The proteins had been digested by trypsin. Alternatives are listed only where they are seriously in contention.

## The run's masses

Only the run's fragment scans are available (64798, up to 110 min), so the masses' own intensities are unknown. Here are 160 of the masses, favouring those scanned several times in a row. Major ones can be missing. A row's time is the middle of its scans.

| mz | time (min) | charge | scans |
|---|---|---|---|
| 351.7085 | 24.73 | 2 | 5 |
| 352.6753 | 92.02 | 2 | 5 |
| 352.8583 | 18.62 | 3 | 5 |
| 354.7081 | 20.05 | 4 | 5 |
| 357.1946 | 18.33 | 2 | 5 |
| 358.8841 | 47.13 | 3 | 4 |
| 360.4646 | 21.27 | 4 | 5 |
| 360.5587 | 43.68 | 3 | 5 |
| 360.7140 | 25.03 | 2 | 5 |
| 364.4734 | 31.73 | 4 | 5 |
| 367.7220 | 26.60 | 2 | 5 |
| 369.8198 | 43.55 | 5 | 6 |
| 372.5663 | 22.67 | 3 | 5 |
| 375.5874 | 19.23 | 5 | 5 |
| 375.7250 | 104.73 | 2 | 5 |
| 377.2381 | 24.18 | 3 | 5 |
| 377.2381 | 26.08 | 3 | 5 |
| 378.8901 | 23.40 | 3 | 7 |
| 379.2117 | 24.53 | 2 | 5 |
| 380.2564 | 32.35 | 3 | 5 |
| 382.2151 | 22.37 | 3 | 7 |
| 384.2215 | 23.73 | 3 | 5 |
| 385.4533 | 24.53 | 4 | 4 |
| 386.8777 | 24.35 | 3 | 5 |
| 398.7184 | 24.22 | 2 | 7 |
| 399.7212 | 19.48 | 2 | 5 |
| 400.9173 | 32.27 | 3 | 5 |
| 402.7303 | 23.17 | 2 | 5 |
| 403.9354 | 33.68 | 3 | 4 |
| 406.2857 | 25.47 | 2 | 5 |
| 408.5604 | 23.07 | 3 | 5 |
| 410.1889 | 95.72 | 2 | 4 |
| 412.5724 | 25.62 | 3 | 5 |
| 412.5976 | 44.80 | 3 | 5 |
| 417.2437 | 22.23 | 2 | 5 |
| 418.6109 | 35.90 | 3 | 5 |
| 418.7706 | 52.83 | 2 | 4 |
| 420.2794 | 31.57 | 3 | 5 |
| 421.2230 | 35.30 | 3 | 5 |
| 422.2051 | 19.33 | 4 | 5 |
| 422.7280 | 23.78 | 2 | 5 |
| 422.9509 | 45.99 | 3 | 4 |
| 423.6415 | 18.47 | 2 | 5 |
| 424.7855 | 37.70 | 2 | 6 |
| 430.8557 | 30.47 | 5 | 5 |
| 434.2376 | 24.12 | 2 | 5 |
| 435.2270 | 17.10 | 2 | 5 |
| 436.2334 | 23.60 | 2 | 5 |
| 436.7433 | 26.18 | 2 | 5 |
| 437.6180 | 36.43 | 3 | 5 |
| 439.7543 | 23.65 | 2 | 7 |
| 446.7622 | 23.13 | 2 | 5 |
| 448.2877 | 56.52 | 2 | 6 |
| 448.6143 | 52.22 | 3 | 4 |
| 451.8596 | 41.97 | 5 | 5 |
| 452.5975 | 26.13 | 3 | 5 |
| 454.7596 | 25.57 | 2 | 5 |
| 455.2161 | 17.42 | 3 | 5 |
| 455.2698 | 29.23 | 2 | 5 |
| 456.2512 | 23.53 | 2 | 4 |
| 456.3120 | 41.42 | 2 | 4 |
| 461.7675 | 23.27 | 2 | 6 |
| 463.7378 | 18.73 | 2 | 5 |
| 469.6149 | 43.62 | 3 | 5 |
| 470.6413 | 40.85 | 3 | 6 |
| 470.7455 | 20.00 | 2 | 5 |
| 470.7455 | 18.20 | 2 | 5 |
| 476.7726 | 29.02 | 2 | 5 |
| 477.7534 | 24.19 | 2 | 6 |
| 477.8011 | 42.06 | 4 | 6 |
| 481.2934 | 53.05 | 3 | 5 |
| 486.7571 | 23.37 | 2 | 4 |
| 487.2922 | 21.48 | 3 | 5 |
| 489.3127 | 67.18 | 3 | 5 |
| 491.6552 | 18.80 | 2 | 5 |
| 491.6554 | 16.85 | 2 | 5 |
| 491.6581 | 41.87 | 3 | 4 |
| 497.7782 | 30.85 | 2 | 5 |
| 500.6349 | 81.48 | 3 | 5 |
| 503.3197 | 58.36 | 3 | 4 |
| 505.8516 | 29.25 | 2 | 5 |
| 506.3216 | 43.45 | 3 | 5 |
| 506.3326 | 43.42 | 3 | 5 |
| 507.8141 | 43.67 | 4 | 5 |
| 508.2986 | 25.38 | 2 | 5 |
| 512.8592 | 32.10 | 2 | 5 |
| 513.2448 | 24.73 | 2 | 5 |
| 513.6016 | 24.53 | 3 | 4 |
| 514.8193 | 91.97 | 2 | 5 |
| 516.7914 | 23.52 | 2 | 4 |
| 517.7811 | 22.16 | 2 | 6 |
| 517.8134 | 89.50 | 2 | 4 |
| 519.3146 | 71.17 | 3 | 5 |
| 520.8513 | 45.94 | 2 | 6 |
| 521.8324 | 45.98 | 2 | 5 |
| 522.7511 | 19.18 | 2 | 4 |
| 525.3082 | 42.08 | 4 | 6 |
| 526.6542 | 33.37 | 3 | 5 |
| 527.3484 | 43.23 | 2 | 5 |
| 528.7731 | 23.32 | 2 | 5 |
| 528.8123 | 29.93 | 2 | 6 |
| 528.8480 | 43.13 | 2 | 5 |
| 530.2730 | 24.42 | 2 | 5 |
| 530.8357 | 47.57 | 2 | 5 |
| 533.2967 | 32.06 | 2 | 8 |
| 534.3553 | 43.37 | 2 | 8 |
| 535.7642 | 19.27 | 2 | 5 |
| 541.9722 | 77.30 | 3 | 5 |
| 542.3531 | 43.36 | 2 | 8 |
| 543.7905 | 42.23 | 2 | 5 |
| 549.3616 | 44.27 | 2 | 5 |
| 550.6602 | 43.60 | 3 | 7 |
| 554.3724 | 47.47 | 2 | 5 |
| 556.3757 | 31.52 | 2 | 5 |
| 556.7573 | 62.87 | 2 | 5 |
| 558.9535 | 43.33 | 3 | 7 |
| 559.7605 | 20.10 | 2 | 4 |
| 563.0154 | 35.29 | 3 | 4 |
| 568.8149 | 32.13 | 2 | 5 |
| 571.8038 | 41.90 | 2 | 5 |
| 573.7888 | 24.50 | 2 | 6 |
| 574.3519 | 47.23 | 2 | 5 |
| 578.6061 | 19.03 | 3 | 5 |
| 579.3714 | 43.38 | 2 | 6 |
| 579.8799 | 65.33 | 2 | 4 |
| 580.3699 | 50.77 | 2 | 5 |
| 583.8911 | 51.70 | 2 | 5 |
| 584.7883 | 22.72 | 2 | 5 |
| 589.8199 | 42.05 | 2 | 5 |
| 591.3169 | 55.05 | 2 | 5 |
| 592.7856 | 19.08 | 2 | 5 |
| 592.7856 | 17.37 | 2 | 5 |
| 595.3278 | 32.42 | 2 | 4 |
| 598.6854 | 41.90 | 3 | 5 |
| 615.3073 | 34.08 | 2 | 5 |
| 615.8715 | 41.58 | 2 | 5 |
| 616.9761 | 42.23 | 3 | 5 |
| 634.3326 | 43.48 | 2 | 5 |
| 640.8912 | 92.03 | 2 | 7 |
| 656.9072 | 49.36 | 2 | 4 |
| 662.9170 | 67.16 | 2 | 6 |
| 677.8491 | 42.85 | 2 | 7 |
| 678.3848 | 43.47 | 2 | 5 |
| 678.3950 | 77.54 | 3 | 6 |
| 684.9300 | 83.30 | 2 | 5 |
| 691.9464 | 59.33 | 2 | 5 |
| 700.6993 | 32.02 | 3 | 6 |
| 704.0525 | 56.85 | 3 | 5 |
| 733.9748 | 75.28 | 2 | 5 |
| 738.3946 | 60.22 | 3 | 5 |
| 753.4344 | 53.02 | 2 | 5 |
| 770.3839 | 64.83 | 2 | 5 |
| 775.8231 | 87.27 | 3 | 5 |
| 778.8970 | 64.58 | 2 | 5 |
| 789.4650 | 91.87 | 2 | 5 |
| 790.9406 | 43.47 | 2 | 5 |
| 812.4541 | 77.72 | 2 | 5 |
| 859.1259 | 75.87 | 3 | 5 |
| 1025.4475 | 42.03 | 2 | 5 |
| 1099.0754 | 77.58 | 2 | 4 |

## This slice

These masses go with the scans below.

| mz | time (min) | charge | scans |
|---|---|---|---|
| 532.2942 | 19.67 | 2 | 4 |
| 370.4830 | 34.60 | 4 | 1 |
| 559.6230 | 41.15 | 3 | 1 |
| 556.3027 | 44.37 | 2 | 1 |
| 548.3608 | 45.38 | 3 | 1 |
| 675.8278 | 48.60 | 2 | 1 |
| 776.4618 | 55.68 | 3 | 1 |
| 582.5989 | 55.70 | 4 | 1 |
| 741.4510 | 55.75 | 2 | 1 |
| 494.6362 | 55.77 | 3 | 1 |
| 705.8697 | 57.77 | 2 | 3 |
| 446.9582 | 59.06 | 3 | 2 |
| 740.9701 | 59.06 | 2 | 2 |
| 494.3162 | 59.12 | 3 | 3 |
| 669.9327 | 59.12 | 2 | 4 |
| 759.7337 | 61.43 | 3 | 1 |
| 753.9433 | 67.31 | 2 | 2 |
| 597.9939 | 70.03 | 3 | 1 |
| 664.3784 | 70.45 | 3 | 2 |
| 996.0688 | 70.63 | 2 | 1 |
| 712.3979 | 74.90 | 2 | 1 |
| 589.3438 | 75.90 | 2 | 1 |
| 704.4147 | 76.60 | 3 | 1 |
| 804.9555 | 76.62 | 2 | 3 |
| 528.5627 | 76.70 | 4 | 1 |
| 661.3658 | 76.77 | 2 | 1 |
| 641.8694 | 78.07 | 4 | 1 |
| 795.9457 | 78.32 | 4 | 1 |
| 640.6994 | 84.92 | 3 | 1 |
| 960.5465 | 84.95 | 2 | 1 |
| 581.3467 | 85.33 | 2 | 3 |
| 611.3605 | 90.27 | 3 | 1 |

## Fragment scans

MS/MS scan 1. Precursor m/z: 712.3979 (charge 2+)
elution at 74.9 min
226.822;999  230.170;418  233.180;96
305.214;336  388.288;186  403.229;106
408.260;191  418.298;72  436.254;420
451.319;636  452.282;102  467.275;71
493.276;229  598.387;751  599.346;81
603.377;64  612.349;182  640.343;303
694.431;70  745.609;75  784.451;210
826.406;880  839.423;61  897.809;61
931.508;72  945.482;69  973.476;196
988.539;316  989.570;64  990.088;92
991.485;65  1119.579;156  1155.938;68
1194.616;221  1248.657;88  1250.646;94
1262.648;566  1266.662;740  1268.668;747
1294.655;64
Annotated peaks: 826.406 [b_5+]; 598.387 [y_2+]; 451.319 [y_1+]; 436.254 [b_1+]; 305.214 [cleaved tag]; 988.539 [y_6+]; 640.343 [b_3+]; 493.276 [b_2+]; 784.451 [y_4+]; 973.476 [b_6+]; 408.260 [a_1+]; 612.349 [a_3+]; 945.482 [a_6+]
Possible sequences:
1. [+304.2071]-MGFADFK[+304.2071] (0.99)

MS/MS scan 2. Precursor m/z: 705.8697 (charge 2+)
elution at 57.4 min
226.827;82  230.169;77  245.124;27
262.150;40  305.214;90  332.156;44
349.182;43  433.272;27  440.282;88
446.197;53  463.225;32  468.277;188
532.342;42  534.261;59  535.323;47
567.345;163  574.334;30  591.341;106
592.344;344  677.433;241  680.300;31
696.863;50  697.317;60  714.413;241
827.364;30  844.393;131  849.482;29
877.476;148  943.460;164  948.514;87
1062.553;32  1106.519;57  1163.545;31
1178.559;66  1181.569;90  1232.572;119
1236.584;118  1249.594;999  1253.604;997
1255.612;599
Annotated peaks: 714.413 [b_3+]; 468.277 [b_1+]; 943.460 [y_8+]; 567.345 [b_2+]; 877.476 [b_4+]; 844.393 [y_7+]; 305.214 [cleaved tag]; 440.282 [a_1+]; 948.514 [b_5+]; 534.261 [y_5+]; 446.197 [y_4-NH3+]; 696.863 [p-H2O++]; 332.156 [y_3-NH3+]; 349.182 [y_3+]; 262.150 [y_2+]; 1062.553 [b_6+]; 463.225 [y_4+]; 680.300 [y_6-NH3+]; 827.364 [y_7-NH3+]; 849.482 [a_4+]; 245.124 [y_2-NH3+]
Possible sequences:
1. [+304.2071]-YVFYANSSR (0.99)

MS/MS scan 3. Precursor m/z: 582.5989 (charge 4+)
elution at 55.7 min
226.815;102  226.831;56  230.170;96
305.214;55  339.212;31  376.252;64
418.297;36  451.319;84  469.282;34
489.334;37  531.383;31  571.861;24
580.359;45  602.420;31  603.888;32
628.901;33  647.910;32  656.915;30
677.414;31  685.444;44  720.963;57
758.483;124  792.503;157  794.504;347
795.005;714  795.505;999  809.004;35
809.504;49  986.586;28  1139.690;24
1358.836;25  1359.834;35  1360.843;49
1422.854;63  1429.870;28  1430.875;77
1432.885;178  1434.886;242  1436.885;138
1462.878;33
Annotated peaks: 451.319 [y_1+]; 305.214 [cleaved tag]; 580.359 [y_2+]; 418.297 [b_1+]; 603.888 [b_5++]; 339.212 [y_3++]; 677.414 [y_3+]; 531.383 [b_2+]
Possible sequences:
1. [+304.2071]-LLNK[+304.2071]EAQSGTPEK[+304.2071] (0.90)

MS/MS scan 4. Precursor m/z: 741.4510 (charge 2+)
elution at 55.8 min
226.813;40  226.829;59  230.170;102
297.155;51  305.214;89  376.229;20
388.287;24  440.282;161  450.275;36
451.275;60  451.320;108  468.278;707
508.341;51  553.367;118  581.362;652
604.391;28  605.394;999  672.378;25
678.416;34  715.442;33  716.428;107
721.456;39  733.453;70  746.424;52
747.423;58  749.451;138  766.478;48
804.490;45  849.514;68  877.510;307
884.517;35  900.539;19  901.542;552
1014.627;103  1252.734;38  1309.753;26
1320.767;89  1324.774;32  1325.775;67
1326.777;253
Annotated peaks: 605.394 [y_3+]; 468.278 [b_1+]; 581.362 [b_2+]; 901.542 [y_6+]; 877.510 [b_5+]; 440.282 [a_1+]; 749.451 [b_4+]; 553.367 [a_2+]; 451.320 [y_1+]; 716.428 [y_4-NH3+]; 1014.627 [y_7+]; 305.214 [cleaved tag]; 733.453 [y_4+]; 849.514 [a_5+]; 451.275 [y_6++]; 297.155 [int. PAQ]; 508.341 [y_2+]; 804.490 [y_5+]; 721.456 [a_4+]; 884.517 [y_6-NH3+]; 678.416 [b_3+]; 715.442 [y_4-H2O+]
Possible sequences:
1. [+304.2071]-YLPAQPGK[+304.2071] (0.99)

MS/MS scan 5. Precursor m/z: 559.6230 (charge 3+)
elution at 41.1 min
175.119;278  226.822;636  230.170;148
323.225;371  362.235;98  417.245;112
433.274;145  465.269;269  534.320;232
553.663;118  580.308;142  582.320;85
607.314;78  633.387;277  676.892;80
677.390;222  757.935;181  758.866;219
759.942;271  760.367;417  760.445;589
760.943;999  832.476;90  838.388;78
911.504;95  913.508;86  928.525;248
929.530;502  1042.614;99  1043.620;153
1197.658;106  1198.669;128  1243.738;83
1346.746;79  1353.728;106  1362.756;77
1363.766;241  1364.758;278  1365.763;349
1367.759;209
Annotated peaks: 175.119 [y_1+]; 580.308 [y_4+]; 417.245 [y_3+]; 582.320 [b_2+]; 838.388 [y_6+]
Possible sequences:
1. [+304.2071]-NYTREEYLER (0.85)

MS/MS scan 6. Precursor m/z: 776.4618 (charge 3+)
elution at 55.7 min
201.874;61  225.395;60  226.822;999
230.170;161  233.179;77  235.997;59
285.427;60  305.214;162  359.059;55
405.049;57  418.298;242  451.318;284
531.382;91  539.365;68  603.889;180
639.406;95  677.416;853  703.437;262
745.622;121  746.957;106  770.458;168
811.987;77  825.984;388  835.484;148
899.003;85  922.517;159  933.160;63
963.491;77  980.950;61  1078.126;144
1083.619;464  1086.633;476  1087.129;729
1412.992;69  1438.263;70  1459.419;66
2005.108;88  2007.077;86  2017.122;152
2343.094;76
Same neutral mass as scan 3, in a different charge state and at about the same time. Recurring here: scan 3's b_1+, b_2+, b_5++, y_1+ and y_3+.
Annotated peaks: 677.416 [y_3+]; 825.984 [b_10++]; 451.318 [y_1+]; 703.437 [b_7++]; 418.298 [b_1+]; 603.889 [b_5++]; 770.458 [p-H2O+++]; 305.214 [cleaved tag]; 922.517 [y_6+]; 835.484 [y_5+]; 746.957 [b_8++]; 639.406 [b_6++]; 531.382 [b_2+]; 899.003 [y_11++]; 539.365 [b_4++]
Possible sequences:
1. [+304.2071]-LLNK[+304.2071]EAQSGTPEK[+304.2071] (0.99)

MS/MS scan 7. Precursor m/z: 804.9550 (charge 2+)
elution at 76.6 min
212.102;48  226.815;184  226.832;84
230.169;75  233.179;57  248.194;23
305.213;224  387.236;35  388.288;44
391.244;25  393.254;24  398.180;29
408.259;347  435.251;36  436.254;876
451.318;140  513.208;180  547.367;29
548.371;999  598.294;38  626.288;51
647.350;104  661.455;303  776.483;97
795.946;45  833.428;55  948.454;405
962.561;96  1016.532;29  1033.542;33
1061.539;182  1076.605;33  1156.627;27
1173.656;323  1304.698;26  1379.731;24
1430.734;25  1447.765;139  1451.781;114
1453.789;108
Annotated peaks: 548.371 [y_2+]; 436.254 [b_1+]; 948.454 [b_5+]; 408.259 [a_1+]; 1173.656 [y_7+]; 661.455 [y_3+]; 305.213 [cleaved tag]; 1061.539 [b_6+]; 513.208 [int. PNWD]; 451.318 [y_1+]; 647.350 [b_3+]; 776.483 [y_4+]; 962.561 [y_5+]; 833.428 [b_4+]; 626.288 [int. PNWDL]; 212.102 [int. PN]; 795.946 [p-H2O++]; 1033.542 [a_6+]; 1076.605 [y_6+]; 398.180 [int. PNW]; 1156.627 [y_7-NH3+]
Possible sequences:
1. [+304.2071]-MPNWDLPK[+304.2071] (0.99)

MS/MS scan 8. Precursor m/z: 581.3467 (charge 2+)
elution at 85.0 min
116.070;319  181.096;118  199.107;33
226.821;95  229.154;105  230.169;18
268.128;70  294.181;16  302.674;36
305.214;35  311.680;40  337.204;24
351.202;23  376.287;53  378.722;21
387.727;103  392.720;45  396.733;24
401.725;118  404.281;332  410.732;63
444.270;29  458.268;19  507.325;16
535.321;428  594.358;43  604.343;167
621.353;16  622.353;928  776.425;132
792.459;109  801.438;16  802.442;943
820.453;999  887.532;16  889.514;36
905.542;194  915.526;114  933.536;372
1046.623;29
Annotated peaks: 820.453 [b_5+]; 802.442 [b_5-H2O+]; 622.353 [b_3+]; 535.321 [b_2+]; 933.536 [b_6+]; 404.281 [b_1+]; 116.070 [y_1+]; 905.542 [a_6+]; 604.343 [b_3-H2O+]; 181.096 [int. PT-H2O]; 915.526 [b_6-H2O+]; 792.459 [a_5+]; 229.154 [y_2+]; 376.287 [a_1+]; 594.358 [a_3+]; 305.214 [cleaved tag]; 199.107 [int. PT]; 1046.623 [b_7+]; 507.325 [a_2+]
Possible sequences:
1. [+304.2071]-VMSPTLLP (0.99)

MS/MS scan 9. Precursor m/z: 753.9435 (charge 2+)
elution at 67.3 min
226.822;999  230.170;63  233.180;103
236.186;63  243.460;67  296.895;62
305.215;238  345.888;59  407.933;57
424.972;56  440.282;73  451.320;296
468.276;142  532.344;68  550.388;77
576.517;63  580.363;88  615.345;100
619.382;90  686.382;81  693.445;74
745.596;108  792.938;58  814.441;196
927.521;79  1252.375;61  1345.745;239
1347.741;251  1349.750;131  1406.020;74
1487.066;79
Annotated peaks: 451.320 [y_1+]; 305.215 [cleaved tag]; 814.441 [b_4+]; 468.276 [b_1+]; 615.345 [b_2+]; 580.363 [y_2+]; 686.382 [b_3+]; 927.521 [b_5+]; 693.445 [y_3+]; 440.282 [a_1+]
Possible sequences:
1. [+304.2071]-YFAQIEK[+304.2071] (0.99)

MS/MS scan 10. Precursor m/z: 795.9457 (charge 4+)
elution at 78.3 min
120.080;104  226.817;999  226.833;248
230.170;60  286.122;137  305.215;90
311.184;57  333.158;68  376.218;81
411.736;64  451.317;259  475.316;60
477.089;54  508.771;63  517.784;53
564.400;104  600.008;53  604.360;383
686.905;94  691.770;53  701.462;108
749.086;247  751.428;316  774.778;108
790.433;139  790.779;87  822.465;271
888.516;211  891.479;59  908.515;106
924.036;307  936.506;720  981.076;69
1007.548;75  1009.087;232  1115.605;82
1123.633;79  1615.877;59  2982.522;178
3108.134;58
Annotated peaks: 936.506 [b_6+]; 604.360 [b_3+]; 751.428 [b_4+]; 924.036 [y_12++]; 822.465 [b_5+]; 451.317 [y_1+]; 749.086 [y_16+++]; 1009.087 [y_14++]; 888.516 [y_11++]; 286.122 [int. PMG]; 701.462 [y_3+]; 908.515 [a_6+]; 564.400 [y_2+]; 120.080 [F immonium]; 305.215 [cleaved tag]; 475.316 [b_2+]
Possible sequences:
1. [+304.2071]-GLEFANPMGIAGGVDK[+304.2071]NAEHLK[+304.2071] (0.99)

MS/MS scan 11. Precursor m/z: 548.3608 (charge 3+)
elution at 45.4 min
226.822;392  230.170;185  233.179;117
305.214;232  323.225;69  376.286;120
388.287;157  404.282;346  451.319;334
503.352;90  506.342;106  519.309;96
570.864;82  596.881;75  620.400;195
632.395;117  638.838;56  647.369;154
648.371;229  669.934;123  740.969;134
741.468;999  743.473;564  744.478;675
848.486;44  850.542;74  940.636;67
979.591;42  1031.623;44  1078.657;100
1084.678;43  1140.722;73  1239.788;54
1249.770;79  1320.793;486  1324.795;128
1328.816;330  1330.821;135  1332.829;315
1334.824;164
Annotated peaks: 404.282 [b_1+]; 451.319 [y_1+]; 305.214 [cleaved tag]; 620.400 [y_6++]; 376.286 [a_1+]; 632.395 [b_3+]; 506.342 [y_4++]; 503.352 [b_2+]; 570.864 [y_5++]; 596.881 [b_6++]; 1140.722 [y_5+]; 940.636 [y_3+]; 1239.788 [y_6+]
Possible sequences:
1. [+304.2071]-VVEAGK[+304.2071]K[+304.2071] (0.99)

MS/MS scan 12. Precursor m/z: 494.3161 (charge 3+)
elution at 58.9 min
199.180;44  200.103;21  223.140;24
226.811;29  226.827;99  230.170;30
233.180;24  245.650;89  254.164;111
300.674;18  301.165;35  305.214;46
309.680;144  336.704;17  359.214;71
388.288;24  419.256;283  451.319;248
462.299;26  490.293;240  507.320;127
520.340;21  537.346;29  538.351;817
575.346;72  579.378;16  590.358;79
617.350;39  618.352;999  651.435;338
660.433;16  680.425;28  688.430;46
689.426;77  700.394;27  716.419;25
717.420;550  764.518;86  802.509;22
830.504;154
Annotated peaks: 618.352 [b_3+]; 538.351 [y_2+]; 717.420 [b_4+]; 651.435 [y_3+]; 419.256 [b_1+]; 451.319 [y_1+]; 490.293 [b_2+]; 830.504 [b_5+]; 764.518 [y_4+]; 590.358 [a_3+]; 689.426 [a_4+]; 305.214 [cleaved tag]; 700.394 [b_4-NH3+]; 462.299 [a_2+]; 802.509 [a_5+]; 520.340 [y_2-H2O+]; 200.103 [int. AQ]
Possible sequences:
1. [+304.2071]-NAQVLISK[+304.2071] (0.99)

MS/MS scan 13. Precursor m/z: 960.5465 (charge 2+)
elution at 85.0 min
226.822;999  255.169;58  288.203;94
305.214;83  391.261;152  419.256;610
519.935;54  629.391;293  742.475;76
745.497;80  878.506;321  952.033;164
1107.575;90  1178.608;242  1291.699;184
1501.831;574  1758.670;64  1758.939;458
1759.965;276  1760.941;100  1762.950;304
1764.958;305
Annotated peaks: 419.256 [b_1+]; 1501.831 [y_14+]; 878.506 [y_8+]; 629.391 [b_3+]; 1178.608 [y_11+]; 1291.699 [y_12+]; 952.033 [p-NH3++]; 391.261 [a_1+]; 1107.575 [y_10+]; 305.214 [cleaved tag]; 742.475 [b_4+]
Possible sequences:
1. [+304.2071]-NPLLANDTIGTLAFR (0.90)

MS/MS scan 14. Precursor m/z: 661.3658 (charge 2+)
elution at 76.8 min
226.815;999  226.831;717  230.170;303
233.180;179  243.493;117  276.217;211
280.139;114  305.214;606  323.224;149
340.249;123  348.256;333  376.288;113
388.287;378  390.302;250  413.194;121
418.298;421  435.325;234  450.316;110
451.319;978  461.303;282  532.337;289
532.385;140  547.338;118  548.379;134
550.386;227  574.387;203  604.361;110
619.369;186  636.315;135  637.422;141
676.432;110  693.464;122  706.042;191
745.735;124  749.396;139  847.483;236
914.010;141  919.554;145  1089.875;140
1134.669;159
Annotated peaks: none made
Possible sequences: unidentified

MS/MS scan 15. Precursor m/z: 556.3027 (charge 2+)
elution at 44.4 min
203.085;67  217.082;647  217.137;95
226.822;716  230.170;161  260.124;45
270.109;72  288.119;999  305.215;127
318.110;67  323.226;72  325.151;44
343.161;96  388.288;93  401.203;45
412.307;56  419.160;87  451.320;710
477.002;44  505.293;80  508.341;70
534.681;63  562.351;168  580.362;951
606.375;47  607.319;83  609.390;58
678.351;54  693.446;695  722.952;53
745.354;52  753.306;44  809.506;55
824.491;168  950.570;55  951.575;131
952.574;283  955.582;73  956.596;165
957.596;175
Annotated peaks: 288.119 [b_3+]; 580.362 [y_2+]; 451.320 [y_1+]; 693.446 [y_3+]; 217.082 [b_2+]; 562.351 [y_2-H2O+]; 824.491 [y_4+]; 305.215 [cleaved tag]; 419.160 [b_4+]; 270.109 [b_3-H2O+]; 203.085 [int. AM]; 318.110 [int. DAM]; 260.124 [a_3+]
Possible sequences:
1. TDAMLEK[+304.2071] (0.98)

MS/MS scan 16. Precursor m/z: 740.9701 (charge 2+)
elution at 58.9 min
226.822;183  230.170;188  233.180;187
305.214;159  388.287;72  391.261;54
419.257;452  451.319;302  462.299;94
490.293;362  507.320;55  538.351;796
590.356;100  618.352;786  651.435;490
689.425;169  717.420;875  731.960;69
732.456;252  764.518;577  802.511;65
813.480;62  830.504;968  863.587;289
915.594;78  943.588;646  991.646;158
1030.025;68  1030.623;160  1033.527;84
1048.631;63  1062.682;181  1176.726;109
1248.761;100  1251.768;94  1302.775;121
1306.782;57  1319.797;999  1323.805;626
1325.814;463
The same neutral mass as scan 12, in a different charge state and at about the same time. The peaks in common include scan 12's b_2+, b_3+, b_4+, b_5+, y_1+, y_2+, y_3+ and y_4+.
Annotated peaks: 830.504 [b_5+]; 717.420 [b_4+]; 538.351 [y_2+]; 618.352 [b_3+]; 943.588 [b_6+]; 764.518 [y_4+]; 651.435 [y_3+]; 419.257 [b_1+]; 490.293 [b_2+]; 451.319 [y_1+]; 863.587 [y_5+]; 732.456 [p-NH3++]; 1062.682 [y_7+]; 689.425 [a_4+]; 1030.623 [b_7+]; 305.214 [cleaved tag]; 991.646 [y_6+]; 590.356 [a_3+]; 462.299 [a_2+]; 915.594 [a_6+]; 731.960 [p-H2O++]; 802.511 [a_5+]; 813.480 [b_5-NH3+]; 391.261 [a_1+]
Possible sequences:
1. [+304.2071]-NAQVLISK[+304.2071] (0.99)

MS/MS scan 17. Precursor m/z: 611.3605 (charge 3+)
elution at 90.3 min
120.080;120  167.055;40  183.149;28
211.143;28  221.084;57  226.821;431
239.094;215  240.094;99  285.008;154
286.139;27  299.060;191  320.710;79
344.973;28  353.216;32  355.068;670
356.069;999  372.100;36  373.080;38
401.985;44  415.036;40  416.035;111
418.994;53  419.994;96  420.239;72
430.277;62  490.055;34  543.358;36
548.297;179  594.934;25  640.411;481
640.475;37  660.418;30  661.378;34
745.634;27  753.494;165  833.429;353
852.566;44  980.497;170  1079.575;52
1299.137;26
Annotated peaks: 640.411 [y_6+]; 833.429 [b_5+]; 548.297 [b_2+]; 980.497 [b_6+]; 753.494 [y_7+]; 120.080 [F immonium]; 320.710 [y_6++]; 420.239 [b_1+]; 430.277 [y_4+]; 1079.575 [b_7+]; 852.566 [y_8+]; 543.358 [y_5+]; 661.378 [b_3+]; 353.216 [int. PIAA]; 286.139 [int. LGD]
Possible sequences:
1. [+304.2071]-N[+0.9840]QLGDFVLPIAAIR (0.98)

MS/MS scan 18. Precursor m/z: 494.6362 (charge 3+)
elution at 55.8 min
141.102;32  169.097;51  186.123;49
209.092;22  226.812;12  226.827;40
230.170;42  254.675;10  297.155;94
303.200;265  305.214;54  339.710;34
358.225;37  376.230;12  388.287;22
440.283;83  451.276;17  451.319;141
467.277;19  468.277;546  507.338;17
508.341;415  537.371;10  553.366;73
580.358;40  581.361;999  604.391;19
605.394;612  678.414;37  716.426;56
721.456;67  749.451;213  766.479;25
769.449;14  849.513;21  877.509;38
Same neutral mass as scan 4, at another charge and at about the same time. Recurring here: scan 4's b_2+, b_3+, b_4+, b_5+, y_1+, y_2+, y_3+ and y_6++.
Annotated peaks: 581.361 [b_2+]; 605.394 [y_3+]; 468.277 [b_1+]; 508.341 [y_2+]; 303.200 [y_3++]; 749.451 [b_4+]; 451.319 [y_1+]; 297.155 [int. PAQ]; 440.283 [a_1+]; 553.366 [a_2+]; 721.456 [a_4+]; 716.426 [y_4-NH3+]; 305.214 [cleaved tag]; 169.097 [int. PA]; 877.509 [b_5+]; 678.414 [b_3+]; 141.102 [int. PA-CO]; 849.513 [a_5+]; 451.276 [y_6++]; 254.675 [y_2++]
Possible sequences:
1. [+304.2071]-YLPAQPGK[+304.2071] (0.99)

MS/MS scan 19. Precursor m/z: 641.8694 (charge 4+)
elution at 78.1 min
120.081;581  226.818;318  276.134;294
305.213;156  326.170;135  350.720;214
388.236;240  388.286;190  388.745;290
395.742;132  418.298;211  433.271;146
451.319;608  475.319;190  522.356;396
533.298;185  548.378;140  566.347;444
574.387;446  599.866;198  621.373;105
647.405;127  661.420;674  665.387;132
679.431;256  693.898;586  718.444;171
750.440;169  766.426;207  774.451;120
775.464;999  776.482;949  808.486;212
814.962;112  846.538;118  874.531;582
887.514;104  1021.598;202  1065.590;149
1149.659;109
Annotated peaks: 661.420 [b_4+]; 451.319 [y_1+]; 693.898 [y_7++]; 120.081 [F immonium]; 574.387 [b_3+]; 522.356 [y_2+]; 276.134 [int. FQ]; 808.486 [b_5+]; 418.298 [b_1+]; 766.426 [y_4+]; 599.866 [y_5++]; 475.319 [b_2+]; 750.440 [y_8++]; 305.213 [cleaved tag]; 1065.590 [b_7+]; 665.387 [y_6++]; 814.962 [y_9++]; 621.373 [int. GMK[+304.2071]]
Possible sequences:
1. [+304.2071]-IGVSFQELGMK[+304.2071]DEAK[+304.2071] (0.99)
Probably co-isolated: [+304.2071]-QLTAGVFQPLDK[+304.2071], 3+, precursor 642.38. Ions: 566.347 [y_2+]; 647.405 [b_3+]; 679.431 [y_3+]; 718.444 [b_4+]; 775.464 [b_5+]; 776.482 [y_4+]; 874.531 [b_6+]; 1021.598 [b_7+]; 1149.659 [b_8+]

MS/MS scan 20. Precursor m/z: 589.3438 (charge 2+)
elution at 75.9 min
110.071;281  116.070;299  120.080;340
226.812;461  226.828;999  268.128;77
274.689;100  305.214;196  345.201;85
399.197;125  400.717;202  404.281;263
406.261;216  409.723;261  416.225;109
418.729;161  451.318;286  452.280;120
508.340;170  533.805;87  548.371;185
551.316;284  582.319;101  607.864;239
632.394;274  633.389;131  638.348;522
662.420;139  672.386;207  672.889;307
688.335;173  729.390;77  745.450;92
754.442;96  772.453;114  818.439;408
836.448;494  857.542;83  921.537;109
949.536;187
Relative to scan 8, this peptide measures about 15.99 Da heavier. The peaks in common include that scan's b_1+ and y_1+. Moved by the same mass: that scan's b_2+ to 551.316, b_3+ to 638.348, b_5+ to 836.448, b_6+ to 949.536.
Annotated peaks: 638.348 [b_3+]; 836.448 [b_5+]; 818.439 [b_5-H2O+]; 116.070 [y_1+]; 551.316 [b_2+]; 404.281 [b_1+]; 305.214 [cleaved tag]; 949.536 [b_6+]; 772.453 [b_5-CH4SO+]; 921.537 [a_6+]
Possible sequences:
1. [+304.2071]-VM[+15.9949]SPTLLP (0.99)

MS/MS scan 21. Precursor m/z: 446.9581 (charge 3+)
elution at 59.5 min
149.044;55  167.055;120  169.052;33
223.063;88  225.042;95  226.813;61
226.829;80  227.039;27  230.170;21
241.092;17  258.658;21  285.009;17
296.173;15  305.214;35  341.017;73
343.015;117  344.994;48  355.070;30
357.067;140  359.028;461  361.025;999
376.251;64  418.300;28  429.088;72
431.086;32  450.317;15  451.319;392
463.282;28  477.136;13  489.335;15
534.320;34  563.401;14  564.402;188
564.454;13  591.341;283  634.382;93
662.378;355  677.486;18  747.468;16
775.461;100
Annotated peaks: 451.319 [y_1+]; 662.378 [b_5+]; 591.341 [b_4+]; 564.402 [y_2+]; 775.461 [b_6+]; 634.382 [a_5+]; 376.251 [b_1+]; 305.214 [cleaved tag]; 534.320 [b_3+]; 463.282 [b_2+]; 677.486 [y_3+]; 747.468 [a_6+]
Possible sequences:
1. [+304.2071]-ASAGALLK[+304.2071] (0.99)

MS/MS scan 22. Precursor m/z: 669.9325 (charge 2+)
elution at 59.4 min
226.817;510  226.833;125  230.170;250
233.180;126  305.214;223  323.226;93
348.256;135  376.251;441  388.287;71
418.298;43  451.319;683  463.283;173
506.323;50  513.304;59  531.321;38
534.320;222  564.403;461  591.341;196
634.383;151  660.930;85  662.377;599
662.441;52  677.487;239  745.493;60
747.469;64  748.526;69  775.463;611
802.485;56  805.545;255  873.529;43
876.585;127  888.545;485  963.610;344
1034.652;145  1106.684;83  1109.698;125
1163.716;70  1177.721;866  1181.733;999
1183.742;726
Same neutral mass as scan 21, at another charge and at about the same time. Shared peaks include scan 21's b_2+, b_3+, b_4+, b_5+, b_6+, y_1+, y_2+ and y_3+.
Annotated peaks: 451.319 [y_1+]; 775.463 [b_6+]; 662.377 [b_5+]; 888.545 [b_7+]; 564.403 [y_2+]; 376.251 [b_1+]; 963.610 [y_7+]; 805.545 [y_5+]; 677.487 [y_3+]; 305.214 [cleaved tag]; 534.320 [b_3+]; 591.341 [b_4+]; 463.283 [b_2+]; 634.383 [a_5+]; 348.256 [a_1+]; 876.585 [y_6+]; 660.930 [p-H2O++]; 748.526 [y_4+]; 747.469 [a_6+]; 506.323 [a_3+]
Possible sequences:
1. [+304.2071]-ASAGALLK[+304.2071] (0.99)

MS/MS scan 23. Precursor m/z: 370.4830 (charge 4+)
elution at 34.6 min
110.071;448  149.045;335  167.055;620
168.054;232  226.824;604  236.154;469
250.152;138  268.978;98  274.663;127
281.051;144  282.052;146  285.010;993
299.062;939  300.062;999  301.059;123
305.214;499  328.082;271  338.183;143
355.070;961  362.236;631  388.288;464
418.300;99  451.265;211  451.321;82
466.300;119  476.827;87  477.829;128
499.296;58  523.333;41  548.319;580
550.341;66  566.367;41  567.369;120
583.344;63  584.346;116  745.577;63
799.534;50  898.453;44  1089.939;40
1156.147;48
Annotated peaks: 362.236 [b_1+]; 548.319 [y_4+]; 305.214 [cleaved tag]; 110.071 [H immonium]; 451.265 [y_3+]; 338.183 [y_2+]; 250.152 [b_2++]; 274.663 [y_4++]; 466.300 [b_3++]; 499.296 [b_2+]
Possible sequences:
1. [+304.2071]-GHK[+304.2071]PLYR (0.99)

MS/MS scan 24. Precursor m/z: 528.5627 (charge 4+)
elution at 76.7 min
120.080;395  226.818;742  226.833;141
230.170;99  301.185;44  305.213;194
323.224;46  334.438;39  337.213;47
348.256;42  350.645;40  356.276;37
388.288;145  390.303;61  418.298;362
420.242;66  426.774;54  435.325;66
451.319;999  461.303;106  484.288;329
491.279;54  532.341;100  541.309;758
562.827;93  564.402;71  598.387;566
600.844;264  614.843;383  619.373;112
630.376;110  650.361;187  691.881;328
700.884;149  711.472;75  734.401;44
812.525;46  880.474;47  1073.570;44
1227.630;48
Annotated peaks: 451.319 [y_1+]; 541.309 [b_4++]; 598.387 [y_2+]; 120.080 [F immonium]; 614.843 [b_5++]; 484.288 [b_3++]; 691.881 [b_7-H2O++]; 305.213 [cleaved tag]; 650.361 [b_6++]; 700.884 [b_7++]; 711.472 [y_3+]; 420.242 [b_1+]; 426.774 [b_2++]; 812.525 [y_4+]
Possible sequences:
1. [+304.2071]-DK[+304.2071]DNFATLFK[+304.2071] (0.99)

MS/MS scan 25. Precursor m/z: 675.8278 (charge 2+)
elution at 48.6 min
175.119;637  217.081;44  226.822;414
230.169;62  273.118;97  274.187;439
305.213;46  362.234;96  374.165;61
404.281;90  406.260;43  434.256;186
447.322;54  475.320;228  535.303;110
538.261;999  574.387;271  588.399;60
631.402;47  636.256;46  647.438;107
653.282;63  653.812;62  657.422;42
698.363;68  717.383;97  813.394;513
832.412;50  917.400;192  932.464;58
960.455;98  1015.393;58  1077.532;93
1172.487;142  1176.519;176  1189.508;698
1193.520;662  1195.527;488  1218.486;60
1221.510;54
Annotated peaks: 538.261 [y_4+]; 175.119 [y_1+]; 813.394 [b_4+]; 917.400 [y_7+]; 434.256 [b_1+]; 535.303 [b_2+]; 960.455 [b_5+]; 273.118 [y_2-NH3+]; 698.363 [b_3+]; 653.282 [y_5+]; 374.165 [y_3-NH3+]; 932.464 [a_5+]; 636.256 [y_5-NH3+]; 305.213 [cleaved tag]; 217.081 [int. TD]; 406.260 [a_1+]
Possible sequences:
1. [+304.2071]-ETYDFTDR (0.99)

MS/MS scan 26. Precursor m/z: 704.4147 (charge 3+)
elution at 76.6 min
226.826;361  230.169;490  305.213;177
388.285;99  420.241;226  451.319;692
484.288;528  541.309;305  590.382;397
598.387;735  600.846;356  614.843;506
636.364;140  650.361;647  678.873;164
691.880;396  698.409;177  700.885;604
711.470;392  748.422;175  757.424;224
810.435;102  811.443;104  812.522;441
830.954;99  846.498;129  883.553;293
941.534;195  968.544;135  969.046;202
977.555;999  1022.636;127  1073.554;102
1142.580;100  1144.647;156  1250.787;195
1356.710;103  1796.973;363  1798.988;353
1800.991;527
The same neutral mass as scan 24, at another charge and at about the same time. Recurring here: that scan's b_4++, b_5++, b_6++, b_7++, y_1+, y_2+, y_3+ and y_4+.
Annotated peaks: 598.387 [y_2+]; 451.319 [y_1+]; 650.361 [b_6++]; 700.885 [b_7++]; 484.288 [b_3++]; 614.843 [b_5++]; 812.522 [y_4+]; 691.880 [b_7-H2O++]; 711.470 [y_3+]; 541.309 [b_4++]; 883.553 [y_5+]; 420.241 [b_1+]; 757.424 [b_8++]; 305.213 [cleaved tag]; 698.409 [p-H2O+++]; 748.422 [b_8-H2O++]; 846.498 [y_9++]; 830.954 [b_9++]
Possible sequences:
1. [+304.2071]-DK[+304.2071]DNFATLFK[+304.2071] (0.99)

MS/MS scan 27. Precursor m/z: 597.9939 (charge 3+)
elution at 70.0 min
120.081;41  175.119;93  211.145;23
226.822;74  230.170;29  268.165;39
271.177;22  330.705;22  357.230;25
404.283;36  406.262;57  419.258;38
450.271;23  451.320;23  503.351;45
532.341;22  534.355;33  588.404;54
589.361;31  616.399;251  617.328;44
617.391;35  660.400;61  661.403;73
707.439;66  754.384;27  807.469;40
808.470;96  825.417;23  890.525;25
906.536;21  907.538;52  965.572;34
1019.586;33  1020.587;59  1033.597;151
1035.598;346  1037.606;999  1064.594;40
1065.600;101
Annotated peaks: 175.119 [y_1+]; 707.439 [b_4+]; 1020.587 [b_7-H2O+]; 503.351 [b_2+]; 617.328 [y_5+]; 120.081 [F immonium]; 404.283 [b_1+]; 754.384 [y_6+]; 825.417 [y_7+]
Possible sequences:
1. [+304.2071]-VVFGPYAHALEER (0.90)

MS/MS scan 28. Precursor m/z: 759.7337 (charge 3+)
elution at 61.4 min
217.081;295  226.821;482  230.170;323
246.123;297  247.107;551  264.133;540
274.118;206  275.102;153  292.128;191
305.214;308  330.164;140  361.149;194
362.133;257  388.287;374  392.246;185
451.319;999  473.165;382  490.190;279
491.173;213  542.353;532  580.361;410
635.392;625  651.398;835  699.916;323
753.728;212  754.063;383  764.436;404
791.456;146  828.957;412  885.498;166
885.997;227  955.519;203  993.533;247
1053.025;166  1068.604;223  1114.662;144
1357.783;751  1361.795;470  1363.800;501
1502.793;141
Annotated peaks: 451.319 [y_1+]; 651.398 [y_3+]; 635.392 [y_5++]; 264.133 [a_2+]; 542.353 [y_4++]; 828.957 [y_8++]; 580.361 [y_2+]; 764.436 [y_7++]; 754.063 [p-NH3+++]; 699.916 [y_6++]; 305.214 [cleaved tag]; 217.081 [int. SE]; 490.190 [b_4-H2O+]; 362.133 [b_3-NH3+]; 993.533 [y_11++]; 885.997 [y_9++ isotope]; 491.173 [b_4-NH3+]; 753.728 [p-H2O+++]; 274.118 [b_2-H2O+]; 361.149 [b_3-H2O+]; 292.128 [b_2+]; 885.498 [y_9++]; 275.102 [b_2-NH3+]; 330.164 [int. SEL]
Possible sequences:
1. QYSELEEEWK[+304.2071]AEK[+304.2071] (0.99)

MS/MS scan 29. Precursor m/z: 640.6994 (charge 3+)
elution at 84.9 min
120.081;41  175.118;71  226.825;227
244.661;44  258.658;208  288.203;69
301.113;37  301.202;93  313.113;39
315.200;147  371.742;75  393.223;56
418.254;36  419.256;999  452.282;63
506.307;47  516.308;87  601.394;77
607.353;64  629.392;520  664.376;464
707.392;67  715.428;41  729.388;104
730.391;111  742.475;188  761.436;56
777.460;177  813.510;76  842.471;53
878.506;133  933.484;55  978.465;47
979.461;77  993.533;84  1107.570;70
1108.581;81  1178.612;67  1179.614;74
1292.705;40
The same neutral mass as scan 13, at another charge and at about the same time. Shared peaks include that scan's b_1+, b_3+, b_4+, y_8+, y_10+ and y_11+.
Annotated peaks: 419.256 [b_1+]; 629.392 [b_3+]; 664.376 [y_6+]; 742.475 [b_4+]; 777.460 [y_7+]; 878.506 [y_8+]; 516.308 [b_2+]; 993.533 [y_9+]; 1108.581 [y_10+ isotope]; 601.394 [a_3+]; 813.510 [b_5+]; 1179.614 [y_11+ isotope]; 175.118 [y_1+]; 1107.570 [y_10+]; 1178.612 [y_11+]; 607.353 [y_5+]; 393.223 [y_3+]; 506.307 [y_4+]; 120.081 [F immonium]; 301.113 [int. AND]
Possible sequences:
1. [+304.2071]-NPLLANDTIGTLAFR (0.99)

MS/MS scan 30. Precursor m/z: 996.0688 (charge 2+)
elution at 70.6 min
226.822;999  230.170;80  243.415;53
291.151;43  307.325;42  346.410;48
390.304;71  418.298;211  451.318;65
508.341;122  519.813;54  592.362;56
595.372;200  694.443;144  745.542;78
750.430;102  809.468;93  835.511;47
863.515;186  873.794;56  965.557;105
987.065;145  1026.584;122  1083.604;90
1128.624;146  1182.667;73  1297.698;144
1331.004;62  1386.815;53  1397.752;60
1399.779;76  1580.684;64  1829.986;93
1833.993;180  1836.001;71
Annotated peaks: 418.298 [b_1+]; 595.372 [y_3+]; 863.515 [b_6+]; 1128.624 [y_8+]; 987.065 [p-H2O++]; 1297.698 [b_10+]; 694.443 [y_4+]; 1026.584 [b_7+]; 508.341 [y_2+]; 965.557 [y_7+]; 750.430 [b_5+]; 809.468 [y_5+]; 1083.604 [b_8+]; 1399.779 [y_11+]; 1182.667 [b_9+]; 390.304 [a_1+]; 451.318 [y_1+]; 592.362 [b_3+]
Possible sequences:
1. [+304.2071]-LSSTGIYGVDVSGK[+304.2071] (0.99)

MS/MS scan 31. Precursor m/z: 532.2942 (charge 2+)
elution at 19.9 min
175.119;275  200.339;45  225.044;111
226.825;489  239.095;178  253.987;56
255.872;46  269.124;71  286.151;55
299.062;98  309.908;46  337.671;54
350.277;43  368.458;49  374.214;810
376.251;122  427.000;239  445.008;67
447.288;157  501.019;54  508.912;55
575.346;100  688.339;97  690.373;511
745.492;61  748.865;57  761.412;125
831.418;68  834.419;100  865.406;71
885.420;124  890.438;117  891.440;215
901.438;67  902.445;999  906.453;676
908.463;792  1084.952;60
Annotated peaks: 374.214 [y_3+]; 690.373 [b_4+]; 175.119 [y_1+]; 447.288 [b_2+]; 761.412 [b_5+]; 376.251 [b_1+]; 575.346 [b_3+]; 688.339 [y_6+]; 286.151 [y_2-NH3+]
Possible sequences:
1. [+304.2071]-AAQN[+0.9840]AQR (0.99)

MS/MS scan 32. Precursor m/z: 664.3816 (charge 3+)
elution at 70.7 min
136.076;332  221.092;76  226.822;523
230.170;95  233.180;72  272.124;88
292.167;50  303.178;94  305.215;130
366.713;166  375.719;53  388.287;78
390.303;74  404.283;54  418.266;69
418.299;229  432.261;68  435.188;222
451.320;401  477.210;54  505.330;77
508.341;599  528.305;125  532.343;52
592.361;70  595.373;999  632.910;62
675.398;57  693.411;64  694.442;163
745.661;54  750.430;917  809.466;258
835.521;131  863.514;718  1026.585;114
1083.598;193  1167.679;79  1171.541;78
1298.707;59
The same neutral mass as scan 30, at another charge and at about the same time. The peaks in common include scan 30's b_6+, b_7+, b_8+, y_1+, y_2+, y_3+, y_4+ and y_5+.
Annotated peaks: 595.373 [y_3+]; 750.430 [b_5+]; 863.514 [b_6+]; 508.341 [y_2+]; 451.320 [y_1+]; 136.076 [Y immonium]; 809.466 [y_5+]; 418.299 [b_1+]; 435.188 [int. YGVD]; 1083.598 [b_8+]; 694.442 [y_4+]; 835.521 [a_6+]; 305.215 [cleaved tag]; 1026.585 [b_7+]; 272.124 [int. GVD]; 505.330 [b_2+]; 221.092 [int. YG]; 390.303 [a_1+]; 592.361 [b_3+]; 693.411 [b_4+]; 675.398 [b_4-H2O+]
Possible sequences:
1. [+304.2071]-LSSTGIYGVDVSGK[+304.2071] (0.99)

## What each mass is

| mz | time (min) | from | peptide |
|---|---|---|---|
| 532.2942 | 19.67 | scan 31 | [+304.2071]-AAQN[+0.9840]AQR |
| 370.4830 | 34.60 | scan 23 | [+304.2071]-GHK[+304.2071]PLYR |
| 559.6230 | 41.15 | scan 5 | [+304.2071]-NYTREEYLER |
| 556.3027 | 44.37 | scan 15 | TDAMLEK[+304.2071] |
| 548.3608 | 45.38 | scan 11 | [+304.2071]-VVEAGK[+304.2071]K[+304.2071] |
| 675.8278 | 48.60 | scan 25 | [+304.2071]-ETYDFTDR |
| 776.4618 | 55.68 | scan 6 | [+304.2071]-LLNK[+304.2071]EAQSGTPEK[+304.2071] |
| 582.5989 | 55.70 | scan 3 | [+304.2071]-LLNK[+304.2071]EAQSGTPEK[+304.2071] |
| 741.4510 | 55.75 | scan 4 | [+304.2071]-YLPAQPGK[+304.2071] |
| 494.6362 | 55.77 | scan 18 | [+304.2071]-YLPAQPGK[+304.2071] |
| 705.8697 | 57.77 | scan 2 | [+304.2071]-YVFYANSSR |
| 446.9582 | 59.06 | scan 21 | [+304.2071]-ASAGALLK[+304.2071] |
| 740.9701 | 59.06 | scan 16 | [+304.2071]-NAQVLISK[+304.2071] |
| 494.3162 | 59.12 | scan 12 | [+304.2071]-NAQVLISK[+304.2071] |
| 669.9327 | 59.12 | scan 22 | [+304.2071]-ASAGALLK[+304.2071] |
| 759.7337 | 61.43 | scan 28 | QYSELEEEWK[+304.2071]AEK[+304.2071] |
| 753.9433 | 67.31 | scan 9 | [+304.2071]-YFAQIEK[+304.2071] |
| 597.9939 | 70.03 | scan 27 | [+304.2071]-VVFGPYAHALEER |
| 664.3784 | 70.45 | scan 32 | [+304.2071]-LSSTGIYGVDVSGK[+304.2071] |
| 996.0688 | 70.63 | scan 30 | [+304.2071]-LSSTGIYGVDVSGK[+304.2071] |
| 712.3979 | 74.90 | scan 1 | [+304.2071]-MGFADFK[+304.2071] |
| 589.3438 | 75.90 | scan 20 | [+304.2071]-VM[+15.9949]SPTLLP |
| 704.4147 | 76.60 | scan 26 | [+304.2071]-DK[+304.2071]DNFATLFK[+304.2071] |
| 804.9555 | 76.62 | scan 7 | [+304.2071]-MPNWDLPK[+304.2071] |
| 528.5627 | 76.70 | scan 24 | [+304.2071]-DK[+304.2071]DNFATLFK[+304.2071] |
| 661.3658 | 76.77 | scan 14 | not assigned |
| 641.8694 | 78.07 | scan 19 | [+304.2071]-IGVSFQELGMK[+304.2071]DEAK[+304.2071] |
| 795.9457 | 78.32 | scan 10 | [+304.2071]-GLEFANPMGIAGGVDK[+304.2071]NAEHLK[+304.2071] |
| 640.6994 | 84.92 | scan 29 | [+304.2071]-NPLLANDTIGTLAFR |
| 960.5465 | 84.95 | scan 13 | [+304.2071]-NPLLANDTIGTLAFR |
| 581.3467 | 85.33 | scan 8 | [+304.2071]-VMSPTLLP |
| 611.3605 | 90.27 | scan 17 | [+304.2071]-N[+0.9840]QLGDFVLPIAAIR |